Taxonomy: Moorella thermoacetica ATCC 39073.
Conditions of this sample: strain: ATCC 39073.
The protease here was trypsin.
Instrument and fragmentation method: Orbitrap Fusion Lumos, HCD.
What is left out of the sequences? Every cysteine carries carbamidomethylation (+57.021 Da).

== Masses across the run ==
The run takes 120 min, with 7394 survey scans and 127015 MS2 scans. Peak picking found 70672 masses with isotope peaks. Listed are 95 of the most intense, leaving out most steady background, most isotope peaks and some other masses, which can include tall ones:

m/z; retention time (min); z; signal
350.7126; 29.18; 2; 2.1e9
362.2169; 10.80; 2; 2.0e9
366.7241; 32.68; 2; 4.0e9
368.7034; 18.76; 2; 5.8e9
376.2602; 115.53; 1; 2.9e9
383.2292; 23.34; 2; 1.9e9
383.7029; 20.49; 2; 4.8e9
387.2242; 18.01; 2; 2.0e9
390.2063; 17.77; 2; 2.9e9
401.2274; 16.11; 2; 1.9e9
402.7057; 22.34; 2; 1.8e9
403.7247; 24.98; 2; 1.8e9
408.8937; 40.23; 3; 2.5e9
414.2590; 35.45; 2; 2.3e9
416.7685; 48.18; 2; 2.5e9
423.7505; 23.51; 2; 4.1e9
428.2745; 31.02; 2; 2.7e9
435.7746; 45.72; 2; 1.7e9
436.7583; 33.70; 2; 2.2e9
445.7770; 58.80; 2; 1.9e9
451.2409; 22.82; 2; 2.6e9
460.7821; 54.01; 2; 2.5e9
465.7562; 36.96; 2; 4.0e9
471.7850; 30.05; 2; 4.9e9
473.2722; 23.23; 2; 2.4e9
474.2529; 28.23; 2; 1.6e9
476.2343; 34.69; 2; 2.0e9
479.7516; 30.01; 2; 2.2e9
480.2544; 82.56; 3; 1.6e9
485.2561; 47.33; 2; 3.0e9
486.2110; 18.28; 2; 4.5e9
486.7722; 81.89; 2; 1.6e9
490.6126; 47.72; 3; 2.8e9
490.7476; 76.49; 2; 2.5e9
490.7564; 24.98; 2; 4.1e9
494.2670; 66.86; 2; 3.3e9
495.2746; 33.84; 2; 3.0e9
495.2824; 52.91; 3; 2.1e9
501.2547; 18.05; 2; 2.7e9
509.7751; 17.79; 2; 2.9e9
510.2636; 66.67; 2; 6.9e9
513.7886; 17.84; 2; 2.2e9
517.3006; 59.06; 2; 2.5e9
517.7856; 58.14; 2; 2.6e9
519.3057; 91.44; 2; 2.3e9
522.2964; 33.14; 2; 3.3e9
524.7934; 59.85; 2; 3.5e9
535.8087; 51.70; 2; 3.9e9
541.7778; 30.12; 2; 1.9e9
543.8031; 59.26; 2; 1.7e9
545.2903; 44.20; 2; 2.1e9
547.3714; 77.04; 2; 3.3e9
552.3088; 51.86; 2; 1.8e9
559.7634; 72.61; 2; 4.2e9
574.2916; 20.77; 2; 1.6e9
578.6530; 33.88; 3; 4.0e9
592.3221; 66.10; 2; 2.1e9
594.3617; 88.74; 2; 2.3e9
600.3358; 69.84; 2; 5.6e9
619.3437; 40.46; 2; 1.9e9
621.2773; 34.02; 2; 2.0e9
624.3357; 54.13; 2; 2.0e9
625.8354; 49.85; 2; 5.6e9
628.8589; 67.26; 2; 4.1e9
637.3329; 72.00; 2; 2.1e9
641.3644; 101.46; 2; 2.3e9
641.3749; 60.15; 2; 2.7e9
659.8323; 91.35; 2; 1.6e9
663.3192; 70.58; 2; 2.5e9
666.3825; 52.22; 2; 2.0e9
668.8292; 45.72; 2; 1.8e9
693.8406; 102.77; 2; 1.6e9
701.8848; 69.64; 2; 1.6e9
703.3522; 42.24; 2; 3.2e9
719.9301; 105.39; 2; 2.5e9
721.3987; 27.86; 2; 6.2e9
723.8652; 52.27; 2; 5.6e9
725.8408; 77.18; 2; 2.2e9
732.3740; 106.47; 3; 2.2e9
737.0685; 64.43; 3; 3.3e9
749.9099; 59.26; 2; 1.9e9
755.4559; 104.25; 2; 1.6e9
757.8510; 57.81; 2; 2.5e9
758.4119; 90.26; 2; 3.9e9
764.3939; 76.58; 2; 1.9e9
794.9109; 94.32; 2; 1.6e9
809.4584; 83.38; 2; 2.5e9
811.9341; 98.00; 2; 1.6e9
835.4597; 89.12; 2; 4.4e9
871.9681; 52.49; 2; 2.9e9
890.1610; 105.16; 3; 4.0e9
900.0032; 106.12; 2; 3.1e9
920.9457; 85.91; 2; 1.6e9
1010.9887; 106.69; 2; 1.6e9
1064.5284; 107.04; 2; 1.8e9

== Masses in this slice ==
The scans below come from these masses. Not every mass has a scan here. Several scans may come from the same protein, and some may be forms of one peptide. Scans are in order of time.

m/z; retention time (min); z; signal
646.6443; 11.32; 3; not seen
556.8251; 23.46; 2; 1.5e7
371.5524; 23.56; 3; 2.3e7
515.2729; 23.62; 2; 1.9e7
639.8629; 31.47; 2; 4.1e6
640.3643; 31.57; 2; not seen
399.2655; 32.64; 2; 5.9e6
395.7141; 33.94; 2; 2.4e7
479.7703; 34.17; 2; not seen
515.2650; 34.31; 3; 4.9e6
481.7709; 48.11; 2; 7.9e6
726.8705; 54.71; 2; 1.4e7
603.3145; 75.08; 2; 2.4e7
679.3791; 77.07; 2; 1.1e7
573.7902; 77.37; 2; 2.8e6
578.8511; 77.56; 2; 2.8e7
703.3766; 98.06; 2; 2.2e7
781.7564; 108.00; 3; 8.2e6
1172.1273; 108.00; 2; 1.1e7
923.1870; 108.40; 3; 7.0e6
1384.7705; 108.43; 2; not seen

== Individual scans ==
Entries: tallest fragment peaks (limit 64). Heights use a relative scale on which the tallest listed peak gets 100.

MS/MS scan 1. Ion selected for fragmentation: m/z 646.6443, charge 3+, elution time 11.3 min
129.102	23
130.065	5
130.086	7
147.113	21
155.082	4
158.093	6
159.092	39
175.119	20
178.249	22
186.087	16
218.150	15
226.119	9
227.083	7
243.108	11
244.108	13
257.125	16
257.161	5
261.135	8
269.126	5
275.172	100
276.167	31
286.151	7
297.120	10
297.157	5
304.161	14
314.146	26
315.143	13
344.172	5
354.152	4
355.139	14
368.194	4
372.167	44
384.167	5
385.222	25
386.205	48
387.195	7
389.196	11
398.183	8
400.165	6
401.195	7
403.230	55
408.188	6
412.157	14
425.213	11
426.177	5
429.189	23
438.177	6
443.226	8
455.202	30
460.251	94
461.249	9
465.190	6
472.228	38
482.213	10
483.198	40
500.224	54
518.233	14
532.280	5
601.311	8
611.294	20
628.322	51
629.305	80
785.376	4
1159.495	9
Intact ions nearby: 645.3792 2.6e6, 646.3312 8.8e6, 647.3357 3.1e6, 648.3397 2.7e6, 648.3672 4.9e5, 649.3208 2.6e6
Candidate: GPAAAPANKPDQGDNQETR via the M+1 peak (prob. 80%)
Source protein: RsgI N-terminal anti-sigma domain-containing protein (Moth_1697, Q2RHU0), if the peptide is right
Ion assignments: 629.31 [y5-H2O], 276.17 [y2], 175.12 [y1], 1159.50 [y10], 226.12 [b3], 387.20 [y3-H2O], 158.09 [y1-NH3], 297.16 [b4], 368.19 [b5], 155.08 [b2]

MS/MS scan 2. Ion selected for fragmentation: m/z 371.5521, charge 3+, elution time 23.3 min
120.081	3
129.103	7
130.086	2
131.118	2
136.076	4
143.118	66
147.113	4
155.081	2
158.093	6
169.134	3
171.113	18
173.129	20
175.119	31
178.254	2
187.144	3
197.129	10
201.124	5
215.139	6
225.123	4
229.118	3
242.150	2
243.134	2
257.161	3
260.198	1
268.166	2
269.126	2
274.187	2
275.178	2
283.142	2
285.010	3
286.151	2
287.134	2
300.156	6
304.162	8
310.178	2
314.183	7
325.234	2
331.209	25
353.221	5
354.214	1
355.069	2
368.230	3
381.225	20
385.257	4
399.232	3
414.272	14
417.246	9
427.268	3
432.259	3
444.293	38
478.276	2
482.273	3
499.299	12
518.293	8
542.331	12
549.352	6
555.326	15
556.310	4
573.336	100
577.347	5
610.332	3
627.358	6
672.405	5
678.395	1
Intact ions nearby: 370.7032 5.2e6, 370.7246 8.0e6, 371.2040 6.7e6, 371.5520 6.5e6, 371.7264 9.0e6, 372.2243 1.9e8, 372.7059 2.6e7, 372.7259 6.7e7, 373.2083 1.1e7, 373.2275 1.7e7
Candidate: ELRPVTIER (prob. 99%)
Source protein: Ribonuclease PH (rph, Q2RL40)
Ion assignments: 175.12 [y1], 381.23 [b3-H2O], 417.25 [y3], 304.16 [y2], 518.29 [y4], 158.09 [y1-NH3], 215.14 [a2], 577.35 [b5-H2O], 225.12 [b2-H2O], 399.23 [b3], 287.13 [y2-NH3], 478.28 [b4-H2O], 243.13 [b2], 286.15 [y2-H2O], 678.40 [b6-H2O]

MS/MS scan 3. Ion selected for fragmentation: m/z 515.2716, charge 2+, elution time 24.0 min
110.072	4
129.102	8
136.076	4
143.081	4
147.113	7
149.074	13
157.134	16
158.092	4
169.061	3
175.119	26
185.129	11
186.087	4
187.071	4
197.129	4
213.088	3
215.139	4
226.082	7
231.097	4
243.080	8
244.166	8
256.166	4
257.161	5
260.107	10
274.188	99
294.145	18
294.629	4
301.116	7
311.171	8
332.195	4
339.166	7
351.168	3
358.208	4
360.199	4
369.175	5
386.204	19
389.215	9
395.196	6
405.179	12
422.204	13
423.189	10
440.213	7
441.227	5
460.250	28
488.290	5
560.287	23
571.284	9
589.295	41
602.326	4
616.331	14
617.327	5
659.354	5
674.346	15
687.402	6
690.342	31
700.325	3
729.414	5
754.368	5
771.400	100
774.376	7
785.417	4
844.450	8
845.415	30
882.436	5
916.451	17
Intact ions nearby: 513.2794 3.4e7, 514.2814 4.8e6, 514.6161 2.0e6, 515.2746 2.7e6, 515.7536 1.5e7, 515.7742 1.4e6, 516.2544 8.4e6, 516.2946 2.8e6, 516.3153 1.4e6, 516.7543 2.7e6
Candidate: LAAGDELGQR (prob. 99%)
Source protein: RsgI N-terminal anti-sigma domain-containing protein (Moth_1697, Q2RHU0)
Ion assignments: 845.42 [y8], 175.12 [y1], 916.45 [y9], 157.13 [a2], 185.13 [b2], 774.38 [y7], 158.09 [y1-NH3], 256.17 [b3], 602.33 [y5], 360.20 [y3], 700.33 [y6-NH3]

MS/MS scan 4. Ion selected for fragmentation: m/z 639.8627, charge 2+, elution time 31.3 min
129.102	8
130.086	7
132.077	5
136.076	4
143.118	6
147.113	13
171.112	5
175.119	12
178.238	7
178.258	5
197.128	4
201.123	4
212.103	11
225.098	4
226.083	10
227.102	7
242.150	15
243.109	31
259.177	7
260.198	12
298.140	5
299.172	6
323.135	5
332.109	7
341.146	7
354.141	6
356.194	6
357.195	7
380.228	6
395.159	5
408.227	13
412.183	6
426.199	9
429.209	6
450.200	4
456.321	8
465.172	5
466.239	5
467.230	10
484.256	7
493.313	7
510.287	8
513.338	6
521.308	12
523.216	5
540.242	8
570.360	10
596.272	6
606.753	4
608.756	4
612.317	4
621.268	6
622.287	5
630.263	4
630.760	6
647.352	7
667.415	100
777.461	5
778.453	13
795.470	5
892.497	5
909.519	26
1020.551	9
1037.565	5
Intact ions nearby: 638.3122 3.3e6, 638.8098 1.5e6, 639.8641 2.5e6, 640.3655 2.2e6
Candidate: AGLQNQPGGPVLK (prob. 99%)
Source protein: RsgI N-terminal anti-sigma domain-containing protein (Moth_1697, Q2RHU0)
Ion assignments: 667.42 [y7], 243.11 [internal QN], 909.52 [y9], 242.15 [b3], 778.45 [y8-NH3], 147.11 [y1], 408.23 [internal PGGPV], 260.20 [y2], 521.31 [internal PGGPVL], 212.10 [internal PGG], 570.36 [y6], 467.23 [b5-NH3], 1020.55 [y10-NH3], 129.10 [y1-H2O], 456.32 [y4], 130.09 [y1-NH3], 484.26 [b5], 513.34 [y5], 356.19 [internal LQN], 143.12 [internal GL-CO], 299.17 [internal GLQ], 1037.57 [y10], 171.11 [internal GL], 892.50 [y9-NH3], 795.47 [y8], 466.24 [b5-H2O], 612.32 [b6], 197.13 [internal PV]

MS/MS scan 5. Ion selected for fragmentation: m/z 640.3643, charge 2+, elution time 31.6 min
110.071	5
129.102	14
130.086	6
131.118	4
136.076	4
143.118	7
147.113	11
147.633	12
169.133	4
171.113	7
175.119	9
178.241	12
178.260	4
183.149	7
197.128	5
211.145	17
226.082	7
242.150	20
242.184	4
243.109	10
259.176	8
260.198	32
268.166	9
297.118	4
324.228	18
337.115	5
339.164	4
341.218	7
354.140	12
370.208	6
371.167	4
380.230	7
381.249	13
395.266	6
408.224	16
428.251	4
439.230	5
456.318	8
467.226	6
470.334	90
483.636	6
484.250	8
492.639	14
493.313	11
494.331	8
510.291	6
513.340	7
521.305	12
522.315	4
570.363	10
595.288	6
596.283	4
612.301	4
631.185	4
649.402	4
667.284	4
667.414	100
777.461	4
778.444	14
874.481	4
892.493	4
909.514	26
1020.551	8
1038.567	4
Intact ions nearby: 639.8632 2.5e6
Candidate: AGLQNQPGGPVLK via the M+1 peak (prob. 99%)
Source protein: RsgI N-terminal anti-sigma domain-containing protein (Moth_1697, Q2RHU0)
Ion assignments: 667.41 [y7], 260.20 [y2], 909.51 [y9], 242.15 [b3], 408.22 [internal PGGPV], 778.44 [y8-NH3], 129.10 [y1-H2O], 521.31 [internal PGGPVL], 147.11 [y1], 570.36 [y6], 484.25 [b5], 456.32 [y4], 1020.55 [y10-NH3], 513.34 [y5], 467.23 [b5-NH3], 130.09 [y1-NH3], 595.29 [b6-NH3], 370.21 [b4], 892.49 [y9-NH3], 242.18 [y2-H2O], 371.17 [internal QNQ]

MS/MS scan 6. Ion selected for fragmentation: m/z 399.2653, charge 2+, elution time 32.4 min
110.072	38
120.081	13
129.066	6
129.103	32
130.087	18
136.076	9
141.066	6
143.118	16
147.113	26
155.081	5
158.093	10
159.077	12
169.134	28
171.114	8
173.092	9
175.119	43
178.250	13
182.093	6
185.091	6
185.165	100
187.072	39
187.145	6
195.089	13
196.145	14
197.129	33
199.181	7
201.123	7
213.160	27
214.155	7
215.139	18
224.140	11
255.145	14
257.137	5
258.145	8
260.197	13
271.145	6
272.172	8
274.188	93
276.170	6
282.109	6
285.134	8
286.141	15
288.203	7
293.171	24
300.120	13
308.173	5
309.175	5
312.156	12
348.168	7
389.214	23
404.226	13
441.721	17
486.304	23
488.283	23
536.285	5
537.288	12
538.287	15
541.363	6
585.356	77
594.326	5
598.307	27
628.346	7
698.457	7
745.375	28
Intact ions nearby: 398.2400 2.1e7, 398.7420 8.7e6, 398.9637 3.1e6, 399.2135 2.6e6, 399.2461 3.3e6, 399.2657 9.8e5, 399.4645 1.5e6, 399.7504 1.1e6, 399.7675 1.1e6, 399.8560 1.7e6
Candidate: VIVLTPR (prob. 98%)
Source protein: RsgI N-terminal anti-sigma domain-containing protein (Moth_1697, Q2RHU0)
Ion assignments: 185.17 [a2], 175.12 [y1], 213.16 [b2], 486.30 [y4], 255.15 [y2-NH3], 158.09 [y1-NH3], 272.17 [y2], 698.46 [y6]

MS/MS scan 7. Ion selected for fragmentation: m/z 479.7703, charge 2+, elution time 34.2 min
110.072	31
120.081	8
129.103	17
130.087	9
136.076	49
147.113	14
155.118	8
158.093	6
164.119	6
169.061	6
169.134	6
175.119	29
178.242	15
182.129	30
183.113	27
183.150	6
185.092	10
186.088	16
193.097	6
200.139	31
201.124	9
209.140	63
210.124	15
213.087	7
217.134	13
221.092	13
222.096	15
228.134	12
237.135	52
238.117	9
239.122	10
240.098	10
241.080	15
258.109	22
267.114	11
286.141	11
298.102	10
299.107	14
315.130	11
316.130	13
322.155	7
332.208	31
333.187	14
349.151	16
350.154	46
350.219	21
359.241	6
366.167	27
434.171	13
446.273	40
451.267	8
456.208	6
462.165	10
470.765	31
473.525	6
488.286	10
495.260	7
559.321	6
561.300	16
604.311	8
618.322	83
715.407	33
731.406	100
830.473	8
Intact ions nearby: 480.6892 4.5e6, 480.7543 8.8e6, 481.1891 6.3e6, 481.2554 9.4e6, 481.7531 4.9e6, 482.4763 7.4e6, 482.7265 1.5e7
Candidate: QVLGDIASR (prob. 99%)
Source protein: Ribonuclease PH (rph, Q2RL40)
Ion assignments: 731.41 [y7], 618.32 [y6], 446.27 [y4], 200.14 [a2], 470.77 [precursor-H2O++], 175.12 [y1], 561.30 [y5], 210.12 [b2-H2O], 333.19 [y3], 228.13 [b2], 286.14 [internal LGD], 830.47 [y8], 495.26 [b5-H2O], 158.09 [y1-NH3]

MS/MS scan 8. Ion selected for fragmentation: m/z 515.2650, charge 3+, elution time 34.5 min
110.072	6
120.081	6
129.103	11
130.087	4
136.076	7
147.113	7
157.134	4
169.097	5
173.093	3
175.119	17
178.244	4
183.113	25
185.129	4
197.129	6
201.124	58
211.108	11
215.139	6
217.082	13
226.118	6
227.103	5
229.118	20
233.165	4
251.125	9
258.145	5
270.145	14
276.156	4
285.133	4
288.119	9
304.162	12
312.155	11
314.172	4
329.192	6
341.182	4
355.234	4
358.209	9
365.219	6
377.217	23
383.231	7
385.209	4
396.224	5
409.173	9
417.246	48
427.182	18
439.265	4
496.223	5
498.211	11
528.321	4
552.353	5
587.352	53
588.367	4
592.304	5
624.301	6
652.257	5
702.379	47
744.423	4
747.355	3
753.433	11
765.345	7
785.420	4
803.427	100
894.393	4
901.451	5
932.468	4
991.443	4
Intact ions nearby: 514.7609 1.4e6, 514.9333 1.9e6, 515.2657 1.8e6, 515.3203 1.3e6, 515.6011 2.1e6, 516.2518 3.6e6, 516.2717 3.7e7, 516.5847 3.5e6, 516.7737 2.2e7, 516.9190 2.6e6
Candidate: no peptide assigned

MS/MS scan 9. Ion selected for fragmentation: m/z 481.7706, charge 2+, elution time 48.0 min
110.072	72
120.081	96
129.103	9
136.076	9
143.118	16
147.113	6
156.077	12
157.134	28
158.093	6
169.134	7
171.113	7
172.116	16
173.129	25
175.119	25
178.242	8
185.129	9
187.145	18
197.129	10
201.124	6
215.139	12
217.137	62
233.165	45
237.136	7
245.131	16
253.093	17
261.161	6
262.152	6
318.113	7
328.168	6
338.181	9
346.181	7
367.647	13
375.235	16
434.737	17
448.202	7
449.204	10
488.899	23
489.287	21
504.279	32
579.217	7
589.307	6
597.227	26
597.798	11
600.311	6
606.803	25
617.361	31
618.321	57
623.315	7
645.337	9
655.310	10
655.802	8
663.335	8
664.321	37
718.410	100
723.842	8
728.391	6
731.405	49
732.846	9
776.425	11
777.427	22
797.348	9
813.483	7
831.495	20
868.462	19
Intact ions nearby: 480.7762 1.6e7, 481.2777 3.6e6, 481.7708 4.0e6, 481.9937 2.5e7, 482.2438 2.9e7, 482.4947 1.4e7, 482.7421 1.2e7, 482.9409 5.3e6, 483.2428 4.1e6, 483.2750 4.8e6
Candidate: MLTIEVTR (prob. 99%)
Source protein: Anti-sigma factor antagonist (Moth_0391, Q2RLG4)
Ion assignments: 718.41 [y6], 217.14 [a2], 504.28 [y4], 617.36 [y5], 175.12 [y1], 831.50 [y7], 375.24 [y3], 245.13 [b2], 813.48 [y7-H2O], 346.18 [b3], 158.09 [y1-NH3], 328.17 [b3-H2O]

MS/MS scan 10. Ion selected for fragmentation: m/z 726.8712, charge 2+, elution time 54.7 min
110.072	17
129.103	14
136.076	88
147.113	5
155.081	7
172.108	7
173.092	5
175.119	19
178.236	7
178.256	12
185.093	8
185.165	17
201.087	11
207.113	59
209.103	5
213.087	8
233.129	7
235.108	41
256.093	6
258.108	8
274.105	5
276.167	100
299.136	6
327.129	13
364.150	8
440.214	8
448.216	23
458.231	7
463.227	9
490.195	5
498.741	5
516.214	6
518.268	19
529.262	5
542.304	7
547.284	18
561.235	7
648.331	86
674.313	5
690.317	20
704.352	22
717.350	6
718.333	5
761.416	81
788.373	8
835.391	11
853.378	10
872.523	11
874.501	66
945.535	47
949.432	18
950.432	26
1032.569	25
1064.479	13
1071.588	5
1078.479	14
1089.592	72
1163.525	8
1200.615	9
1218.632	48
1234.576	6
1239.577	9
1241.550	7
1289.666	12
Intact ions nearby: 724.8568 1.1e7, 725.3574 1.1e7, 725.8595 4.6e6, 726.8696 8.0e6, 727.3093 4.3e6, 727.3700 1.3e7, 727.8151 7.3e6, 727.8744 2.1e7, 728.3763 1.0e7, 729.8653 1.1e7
Candidate: YAEGSALITVGDTR (prob. 99%)
Source protein: Ribonuclease PH (rph, Q2RL40)
Ion assignments: 276.17 [y2], 136.08 [immonium Y], 648.33 [y6], 761.42 [y7], 1089.59 [y11], 874.50 [y8], 207.11 [a2], 1218.63 [y12], 945.54 [y9], 235.11 [b2], 1032.57 [y10], 448.22 [y4], 175.12 [y1], 547.28 [y5], 1289.67 [y13], 201.09 [internal AE], 1200.62 [y12-H2O], 364.15 [b3], 258.11 [internal AEG], 561.24 [b6-H2O], 256.09 [internal EGS-H2O], 674.31 [b7-H2O], 173.09 [internal AE-CO], 490.20 [b5-H2O], 1071.59 [y11-H2O], 274.11 [internal EGS]
Probably co-isolated: DPYENMGAQLCR/2 at m/z 727.31, with 213.09 [b2], 704.35 [y6], 835.39 [y7], 949.43 [y8], 1078.48 [y9]

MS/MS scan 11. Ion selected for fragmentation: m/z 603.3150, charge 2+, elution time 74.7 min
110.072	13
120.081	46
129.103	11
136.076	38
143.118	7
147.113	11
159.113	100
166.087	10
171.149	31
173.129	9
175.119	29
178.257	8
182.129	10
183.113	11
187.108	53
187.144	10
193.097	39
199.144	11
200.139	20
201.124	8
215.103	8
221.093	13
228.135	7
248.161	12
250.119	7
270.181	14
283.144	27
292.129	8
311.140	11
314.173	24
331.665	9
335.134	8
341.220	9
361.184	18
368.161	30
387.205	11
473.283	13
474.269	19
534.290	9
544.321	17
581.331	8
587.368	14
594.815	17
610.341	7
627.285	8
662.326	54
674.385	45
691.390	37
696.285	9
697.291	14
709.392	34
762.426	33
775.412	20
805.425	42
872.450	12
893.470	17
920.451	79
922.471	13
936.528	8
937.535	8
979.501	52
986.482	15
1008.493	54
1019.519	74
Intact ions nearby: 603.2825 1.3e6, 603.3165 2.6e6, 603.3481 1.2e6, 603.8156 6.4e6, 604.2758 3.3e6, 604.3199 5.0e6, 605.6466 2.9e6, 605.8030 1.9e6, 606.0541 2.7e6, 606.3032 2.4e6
Candidate: SVVDMSLLGER (prob. 99%)
Source protein: Ribonuclease PH (rph, Q2RL40)
Ion assignments: 159.11 [a2], 920.45 [y8], 1019.52 [y9], 187.11 [b2], 674.39 [y6], 805.43 [y7], 175.12 [y1], 314.17 [internal VVD], 474.27 [y4], 361.18 [y3]

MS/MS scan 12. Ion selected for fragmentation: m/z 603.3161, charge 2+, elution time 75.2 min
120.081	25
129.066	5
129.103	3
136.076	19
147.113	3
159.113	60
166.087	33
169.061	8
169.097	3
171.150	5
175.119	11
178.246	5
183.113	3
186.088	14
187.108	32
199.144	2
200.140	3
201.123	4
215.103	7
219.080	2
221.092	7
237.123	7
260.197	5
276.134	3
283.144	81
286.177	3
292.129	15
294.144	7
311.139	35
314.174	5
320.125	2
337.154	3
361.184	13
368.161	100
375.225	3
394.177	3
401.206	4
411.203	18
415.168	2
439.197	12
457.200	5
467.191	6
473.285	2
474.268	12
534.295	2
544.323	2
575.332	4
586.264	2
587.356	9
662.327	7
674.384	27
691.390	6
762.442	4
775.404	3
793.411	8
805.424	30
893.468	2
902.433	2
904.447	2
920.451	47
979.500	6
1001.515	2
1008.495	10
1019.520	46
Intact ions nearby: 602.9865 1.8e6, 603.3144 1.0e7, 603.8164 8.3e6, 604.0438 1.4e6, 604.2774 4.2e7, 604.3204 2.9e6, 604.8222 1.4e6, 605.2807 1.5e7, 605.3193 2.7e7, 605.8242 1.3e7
The same precursor as scan 11. The peaks in common include scan 11's b2, y1, y3, y4, y6, y7, y8 and y9.
Candidate: SVVDMSLLGER (prob. 99%)
Source protein: Ribonuclease PH (rph, Q2RL40)
Ion assignments: 159.11 [a2], 920.45 [y8], 1019.52 [y9], 187.11 [b2], 805.42 [y7], 674.38 [y6], 361.18 [y3], 474.27 [y4], 175.12 [y1], 587.36 [y5], 314.17 [internal VVD], 401.21 [b4], 286.18 [b3], 169.10 [b2-H2O], 1001.52 [y9-H2O], 902.43 [y8-H2O]

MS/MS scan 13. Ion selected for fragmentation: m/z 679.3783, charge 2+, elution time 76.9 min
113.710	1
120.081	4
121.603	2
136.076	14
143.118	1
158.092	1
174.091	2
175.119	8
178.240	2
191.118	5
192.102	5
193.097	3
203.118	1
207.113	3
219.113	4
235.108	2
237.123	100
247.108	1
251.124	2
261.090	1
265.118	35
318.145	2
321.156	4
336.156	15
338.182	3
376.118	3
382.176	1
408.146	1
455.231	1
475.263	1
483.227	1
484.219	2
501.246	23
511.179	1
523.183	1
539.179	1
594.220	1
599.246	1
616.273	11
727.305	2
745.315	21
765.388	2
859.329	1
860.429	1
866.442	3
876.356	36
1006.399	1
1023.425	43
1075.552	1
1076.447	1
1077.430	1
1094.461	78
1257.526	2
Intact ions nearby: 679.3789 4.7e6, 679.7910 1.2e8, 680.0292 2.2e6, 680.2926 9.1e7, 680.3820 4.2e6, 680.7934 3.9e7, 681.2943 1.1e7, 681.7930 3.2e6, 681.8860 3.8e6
Candidate: GLLTIQQEWAAK (prob. 60%)
Source protein: Anti-sigma factor antagonist (Moth_0391, Q2RLG4), if the peptide is right
Ion assignments: 143.12 [a2], 860.43 [y7], 475.26 [y4]
Probably co-isolated: TYAFMEDYYR/2 at m/z 679.79, with 175.12 [y1], 265.12 [b2], 336.16 [b3], 338.18 [y2], 483.23 [b4], 501.25 [y3], 616.27 [y4], 745.32 [y5], 876.36 [y6], 1023.43 [y7], 1094.46 [y8], 1257.53 [y9]

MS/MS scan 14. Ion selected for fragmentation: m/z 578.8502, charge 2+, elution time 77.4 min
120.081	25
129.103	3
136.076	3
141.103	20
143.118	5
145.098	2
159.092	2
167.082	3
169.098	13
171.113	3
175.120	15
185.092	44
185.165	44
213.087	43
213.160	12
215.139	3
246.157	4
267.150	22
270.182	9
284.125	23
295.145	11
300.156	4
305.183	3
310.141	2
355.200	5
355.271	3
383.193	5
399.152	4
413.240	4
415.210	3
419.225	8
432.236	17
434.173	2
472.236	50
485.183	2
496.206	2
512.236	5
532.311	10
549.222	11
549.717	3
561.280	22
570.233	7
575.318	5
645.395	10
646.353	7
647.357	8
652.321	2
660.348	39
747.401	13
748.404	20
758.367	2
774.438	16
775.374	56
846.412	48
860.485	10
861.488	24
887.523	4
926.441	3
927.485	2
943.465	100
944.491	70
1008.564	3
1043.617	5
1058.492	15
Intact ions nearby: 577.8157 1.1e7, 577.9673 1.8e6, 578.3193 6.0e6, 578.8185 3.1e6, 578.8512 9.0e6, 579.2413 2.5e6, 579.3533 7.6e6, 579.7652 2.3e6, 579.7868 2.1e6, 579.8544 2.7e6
Candidate: LVGLEILNASK (prob. 90%)
Source protein: DUF2283 domain-containing protein (Moth_2326, Q2RG26)
Ion assignments: 185.17 [a2], 774.44 [y7], 213.16 [b2], 532.31 [y5], 645.40 [y6], 270.18 [b3], 419.23 [y4], 1043.62 [y10], 887.52 [y8], 305.18 [y3], 129.10 [y1-H2O]
Probably co-isolated: FFLTASLAER/2 at m/z 577.82, with 175.12 [y1], 295.15 [b2], 575.32 [y5], 646.35 [y6], 747.40 [y7], 860.49 [y8]

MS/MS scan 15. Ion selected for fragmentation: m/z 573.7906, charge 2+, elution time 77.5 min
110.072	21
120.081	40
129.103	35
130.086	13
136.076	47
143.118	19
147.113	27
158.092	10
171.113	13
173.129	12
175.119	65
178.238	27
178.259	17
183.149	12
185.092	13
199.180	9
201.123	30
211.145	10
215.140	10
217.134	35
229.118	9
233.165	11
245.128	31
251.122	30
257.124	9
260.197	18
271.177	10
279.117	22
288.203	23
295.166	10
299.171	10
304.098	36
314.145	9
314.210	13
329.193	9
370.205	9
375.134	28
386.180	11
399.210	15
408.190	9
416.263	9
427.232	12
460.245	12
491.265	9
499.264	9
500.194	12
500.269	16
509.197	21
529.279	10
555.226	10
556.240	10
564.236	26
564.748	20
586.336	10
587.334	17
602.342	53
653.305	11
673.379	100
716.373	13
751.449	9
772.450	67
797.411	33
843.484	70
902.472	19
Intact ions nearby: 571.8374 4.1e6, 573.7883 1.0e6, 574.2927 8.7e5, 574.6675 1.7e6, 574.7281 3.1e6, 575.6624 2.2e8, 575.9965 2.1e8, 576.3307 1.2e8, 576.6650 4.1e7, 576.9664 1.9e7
Candidate: DGMAVAWQLR (prob. 99%)
Source protein: RsgI N-terminal anti-sigma domain-containing protein (Moth_1697, Q2RHU0)
Ion assignments: 673.38 [y5], 843.48 [y7], 772.45 [y6], 175.12 [y1], 602.34 [y4], 304.10 [b3], 375.13 [b4], 288.20 [y2], 386.18 [internal AWQ], 271.18 [y2-NH3], 158.09 [y1-NH3], 416.26 [y3], 499.26 [internal AWQL]

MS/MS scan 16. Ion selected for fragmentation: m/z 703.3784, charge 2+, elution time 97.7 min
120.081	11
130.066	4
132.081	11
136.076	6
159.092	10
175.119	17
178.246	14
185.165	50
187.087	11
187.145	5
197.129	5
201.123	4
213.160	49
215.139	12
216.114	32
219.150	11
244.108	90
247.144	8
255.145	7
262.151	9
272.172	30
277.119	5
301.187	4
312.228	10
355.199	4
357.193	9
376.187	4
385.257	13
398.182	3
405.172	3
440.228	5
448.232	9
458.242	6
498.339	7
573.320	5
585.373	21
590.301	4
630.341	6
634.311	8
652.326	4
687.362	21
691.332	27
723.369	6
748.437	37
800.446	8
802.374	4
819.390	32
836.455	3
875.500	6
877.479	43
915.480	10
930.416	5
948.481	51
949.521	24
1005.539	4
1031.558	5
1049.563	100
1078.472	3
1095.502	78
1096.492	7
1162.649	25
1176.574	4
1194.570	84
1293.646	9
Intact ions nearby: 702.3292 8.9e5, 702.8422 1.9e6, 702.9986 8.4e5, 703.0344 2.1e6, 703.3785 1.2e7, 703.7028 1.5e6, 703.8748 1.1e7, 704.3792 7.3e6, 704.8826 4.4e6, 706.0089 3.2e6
Candidate: GWITAEYSLLPR (prob. 99%)
Source protein: Ribonuclease PH (rph, Q2RL40)
Ion assignments: 1049.56 [y9], 244.11 [b2], 877.48 [y7], 748.44 [y6], 216.11 [a2], 272.17 [y2], 1162.65 [y10], 585.37 [y5], 175.12 [y1], 385.26 [y3], 215.14 [internal IT], 159.09 [immonium W], 357.19 [b3], 498.34 [y4], 255.15 [y2-NH3], 458.24 [b4], 136.08 [immonium Y], 1031.56 [y9-H2O], 197.13 [internal IT-H2O], 573.32 [y10-NH3++], 187.15 [internal IT-CO], 440.23 [b4-H2O], 201.12 [internal SL]
Probably co-isolated: IVVFEQGWWSR/2 at m/z 703.86, with 213.16 [b2], 262.15 [y2], 312.23 [b3], 448.23 [y3], 634.31 [y4], 691.33 [y5], 819.39 [y6], 1095.50 [y8], 1194.57 [y9], 1293.65 [y10]

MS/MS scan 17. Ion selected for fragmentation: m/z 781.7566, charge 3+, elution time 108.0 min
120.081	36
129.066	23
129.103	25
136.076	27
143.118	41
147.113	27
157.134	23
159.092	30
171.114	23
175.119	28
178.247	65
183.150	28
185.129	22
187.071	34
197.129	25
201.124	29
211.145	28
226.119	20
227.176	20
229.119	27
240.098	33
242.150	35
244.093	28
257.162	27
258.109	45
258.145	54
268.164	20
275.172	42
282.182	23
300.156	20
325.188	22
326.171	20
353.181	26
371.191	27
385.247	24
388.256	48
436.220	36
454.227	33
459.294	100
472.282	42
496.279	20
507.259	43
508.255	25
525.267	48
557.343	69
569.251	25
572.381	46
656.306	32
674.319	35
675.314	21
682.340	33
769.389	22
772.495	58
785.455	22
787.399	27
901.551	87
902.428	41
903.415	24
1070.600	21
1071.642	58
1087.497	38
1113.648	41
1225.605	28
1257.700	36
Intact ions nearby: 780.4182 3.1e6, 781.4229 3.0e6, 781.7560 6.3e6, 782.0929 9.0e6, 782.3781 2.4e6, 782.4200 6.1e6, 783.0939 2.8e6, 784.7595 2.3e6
Candidate: EQLTAMLDLAGEGIESLIAIQK (prob. 99%)
Source protein: Ribonuclease PH (rph, Q2RL40)
Ion assignments: 459.29 [y4], 1071.64 [y10], 772.50 [y7], 258.15 [y2-NH3], 525.27 [b5-H2O], 388.26 [y3], 572.38 [y5], 258.11 [b2], 275.17 [y2], 902.43 [b8], 143.12 [internal GI-CO], 1257.70 [y12], 242.15 [internal QL], 674.32 [b6], 187.07 [internal GE], 454.23 [b4-H2O], 240.10 [b2-H2O], 656.31 [b6-H2O], 201.12 [internal SL], 244.09 [internal GEG], 257.16 [y2-H2O], 371.19 [b3], 229.12 [internal LD], 147.11 [y1], 787.40 [b7], 353.18 [b3-H2O], 129.10 [y1-H2O], 385.25 [internal SLIA], 157.13 [internal LA-CO], 129.07 [internal AG], 171.11 [internal GI], 185.13 [internal LA], 769.39 [b7-H2O], 300.16 [internal DLA], 227.18 [internal LI]

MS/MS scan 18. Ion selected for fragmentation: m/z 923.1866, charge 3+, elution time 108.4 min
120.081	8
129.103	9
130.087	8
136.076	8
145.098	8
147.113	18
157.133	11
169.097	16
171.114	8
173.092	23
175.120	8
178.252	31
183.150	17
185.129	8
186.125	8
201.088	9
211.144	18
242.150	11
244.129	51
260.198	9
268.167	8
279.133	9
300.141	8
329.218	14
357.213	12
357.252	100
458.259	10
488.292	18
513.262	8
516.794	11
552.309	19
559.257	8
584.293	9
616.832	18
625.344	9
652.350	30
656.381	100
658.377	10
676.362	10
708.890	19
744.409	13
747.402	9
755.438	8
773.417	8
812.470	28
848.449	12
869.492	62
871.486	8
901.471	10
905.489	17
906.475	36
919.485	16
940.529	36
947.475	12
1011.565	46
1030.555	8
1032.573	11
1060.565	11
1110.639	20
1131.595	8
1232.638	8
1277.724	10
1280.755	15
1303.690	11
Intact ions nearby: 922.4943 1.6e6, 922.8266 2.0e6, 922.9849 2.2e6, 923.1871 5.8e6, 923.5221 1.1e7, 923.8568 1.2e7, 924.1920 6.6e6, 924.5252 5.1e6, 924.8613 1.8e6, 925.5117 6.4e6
Candidate: TAAITGSFVALAEALAGLVAAGGVPAMPLK (prob. 99%)
Source protein: Ribonuclease PH (rph, Q2RL40)
Ion assignments: 357.25 [y3], 656.38 [y6], 869.49 [y9], 244.13 [b3], 1011.57 [y11], 940.53 [y10], 812.47 [y8], 173.09 [b2], 1110.64 [y12], 211.14 [internal PL], 488.29 [y4], 147.11 [y1], 183.15 [internal PL-CO], 919.49 [b10], 169.10 [internal PA], 1280.76 [y14], 329.22 [a4], 357.21 [b4], 848.45 [b9], 1303.69 [b14], 157.13 [internal AI-CO], 1032.57 [b11], 242.15 [internal LAG], 901.47 [b10-H2O], 458.26 [b5], 260.20 [y2], 129.10 [y1-H2O], 201.09 [internal AE], 120.08 [immonium F], 755.44 [y7], 145.10 [a2], 171.11 [internal VA], 130.09 [y1-NH3], 185.13 [internal AI], 268.17 [internal VPA], 1232.64 [b13]

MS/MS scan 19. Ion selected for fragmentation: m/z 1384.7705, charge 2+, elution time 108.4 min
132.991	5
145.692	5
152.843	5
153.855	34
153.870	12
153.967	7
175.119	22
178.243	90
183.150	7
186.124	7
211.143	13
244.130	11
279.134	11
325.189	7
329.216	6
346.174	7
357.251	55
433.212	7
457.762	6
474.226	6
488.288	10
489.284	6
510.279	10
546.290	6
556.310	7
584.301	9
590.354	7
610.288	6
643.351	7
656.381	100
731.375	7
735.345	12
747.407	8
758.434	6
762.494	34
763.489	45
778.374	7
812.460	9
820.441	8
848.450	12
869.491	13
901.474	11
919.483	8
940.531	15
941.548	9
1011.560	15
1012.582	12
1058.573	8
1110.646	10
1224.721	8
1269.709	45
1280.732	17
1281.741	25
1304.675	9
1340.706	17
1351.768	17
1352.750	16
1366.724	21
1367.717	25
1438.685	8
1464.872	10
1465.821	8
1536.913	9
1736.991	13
Candidate: TAAITGSFVALAEALAGLVAAGGVPAMPLK via the M+1 peak (prob. 90%)
Source protein: Ribonuclease PH (rph, Q2RL40)
Ion assignments: 656.38 [y6], 357.25 [y3], 1281.74 [y14 isotope], 1280.73 [y14], 1351.77 [y15], 940.53 [y10], 1011.56 [y11], 869.49 [y9], 848.45 [b9], 244.13 [b3], 901.47 [b10-H2O], 488.29 [y4], 1464.87 [y16], 1110.65 [y12], 812.46 [y8], 584.30 [b7-H2O], 919.48 [b10], 325.19 [internal GVPA], 731.38 [b8-H2O]

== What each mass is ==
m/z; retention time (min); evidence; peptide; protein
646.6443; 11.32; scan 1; GPAAAPANKPDQGDNQETR via the M+1 peak (uncertain); RsgI N-terminal anti-sigma domain-containing protein (Q2RHU0), if the peptide is right
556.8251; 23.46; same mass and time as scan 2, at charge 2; ELRPVTIER; rph
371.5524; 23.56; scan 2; ELRPVTIER; rph
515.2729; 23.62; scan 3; LAAGDELGQR; RsgI N-terminal anti-sigma domain-containing protein (Q2RHU0)
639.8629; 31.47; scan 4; AGLQNQPGGPVLK; RsgI N-terminal anti-sigma domain-containing protein (Q2RHU0)
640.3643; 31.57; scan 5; AGLQNQPGGPVLK via the M+1 peak; RsgI N-terminal anti-sigma domain-containing protein (Q2RHU0)
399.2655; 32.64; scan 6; VIVLTPR; RsgI N-terminal anti-sigma domain-containing protein (Q2RHU0)
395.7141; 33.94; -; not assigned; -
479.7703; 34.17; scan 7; QVLGDIASR; rph
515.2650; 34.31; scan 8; not assigned; -
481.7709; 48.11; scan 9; MLTIEVTR; Anti-sigma factor antagonist (Q2RLG4)
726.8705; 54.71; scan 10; YAEGSALITVGDTR; rph
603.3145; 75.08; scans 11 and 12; SVVDMSLLGER; rph
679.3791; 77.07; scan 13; GLLTIQQEWAAK (uncertain); Anti-sigma factor antagonist (Q2RLG4), if the peptide is right
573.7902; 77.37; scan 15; DGMAVAWQLR; RsgI N-terminal anti-sigma domain-containing protein (Q2RHU0)
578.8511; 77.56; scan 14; LVGLEILNASK; DUF2283 domain-containing protein (Q2RG26)
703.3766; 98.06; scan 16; GWITAEYSLLPR; rph
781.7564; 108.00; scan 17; EQLTAMLDLAGEGIESLIAIQK; rph
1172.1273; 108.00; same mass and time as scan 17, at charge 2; EQLTAMLDLAGEGIESLIAIQK; rph
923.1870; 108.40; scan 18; TAAITGSFVALAEALAGLVAAGGVPAMPLK; rph
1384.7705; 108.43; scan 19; TAAITGSFVALAEALAGLVAAGGVPAMPLK via the M+1 peak; rph

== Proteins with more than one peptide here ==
- Scans 2, 7, 10, 11, 12, 16, 17, 18 and 19: 7 peptides of Ribonuclease PH (rph, Q2RL40). These scans cover residues 11-19, 24-37, 58-69, 101-111, 128-157 and 213-243 of its 250 residues.
- Scans 3, 4, 5, 6 and 15: 4 peptides of RsgI N-terminal anti-sigma domain-containing protein (Moth_1697, Q2RHU0). These scans cover residues 17-23, 171-180, 345-354 and 359-371 of its 411 residues. Scan 1 may belong here too.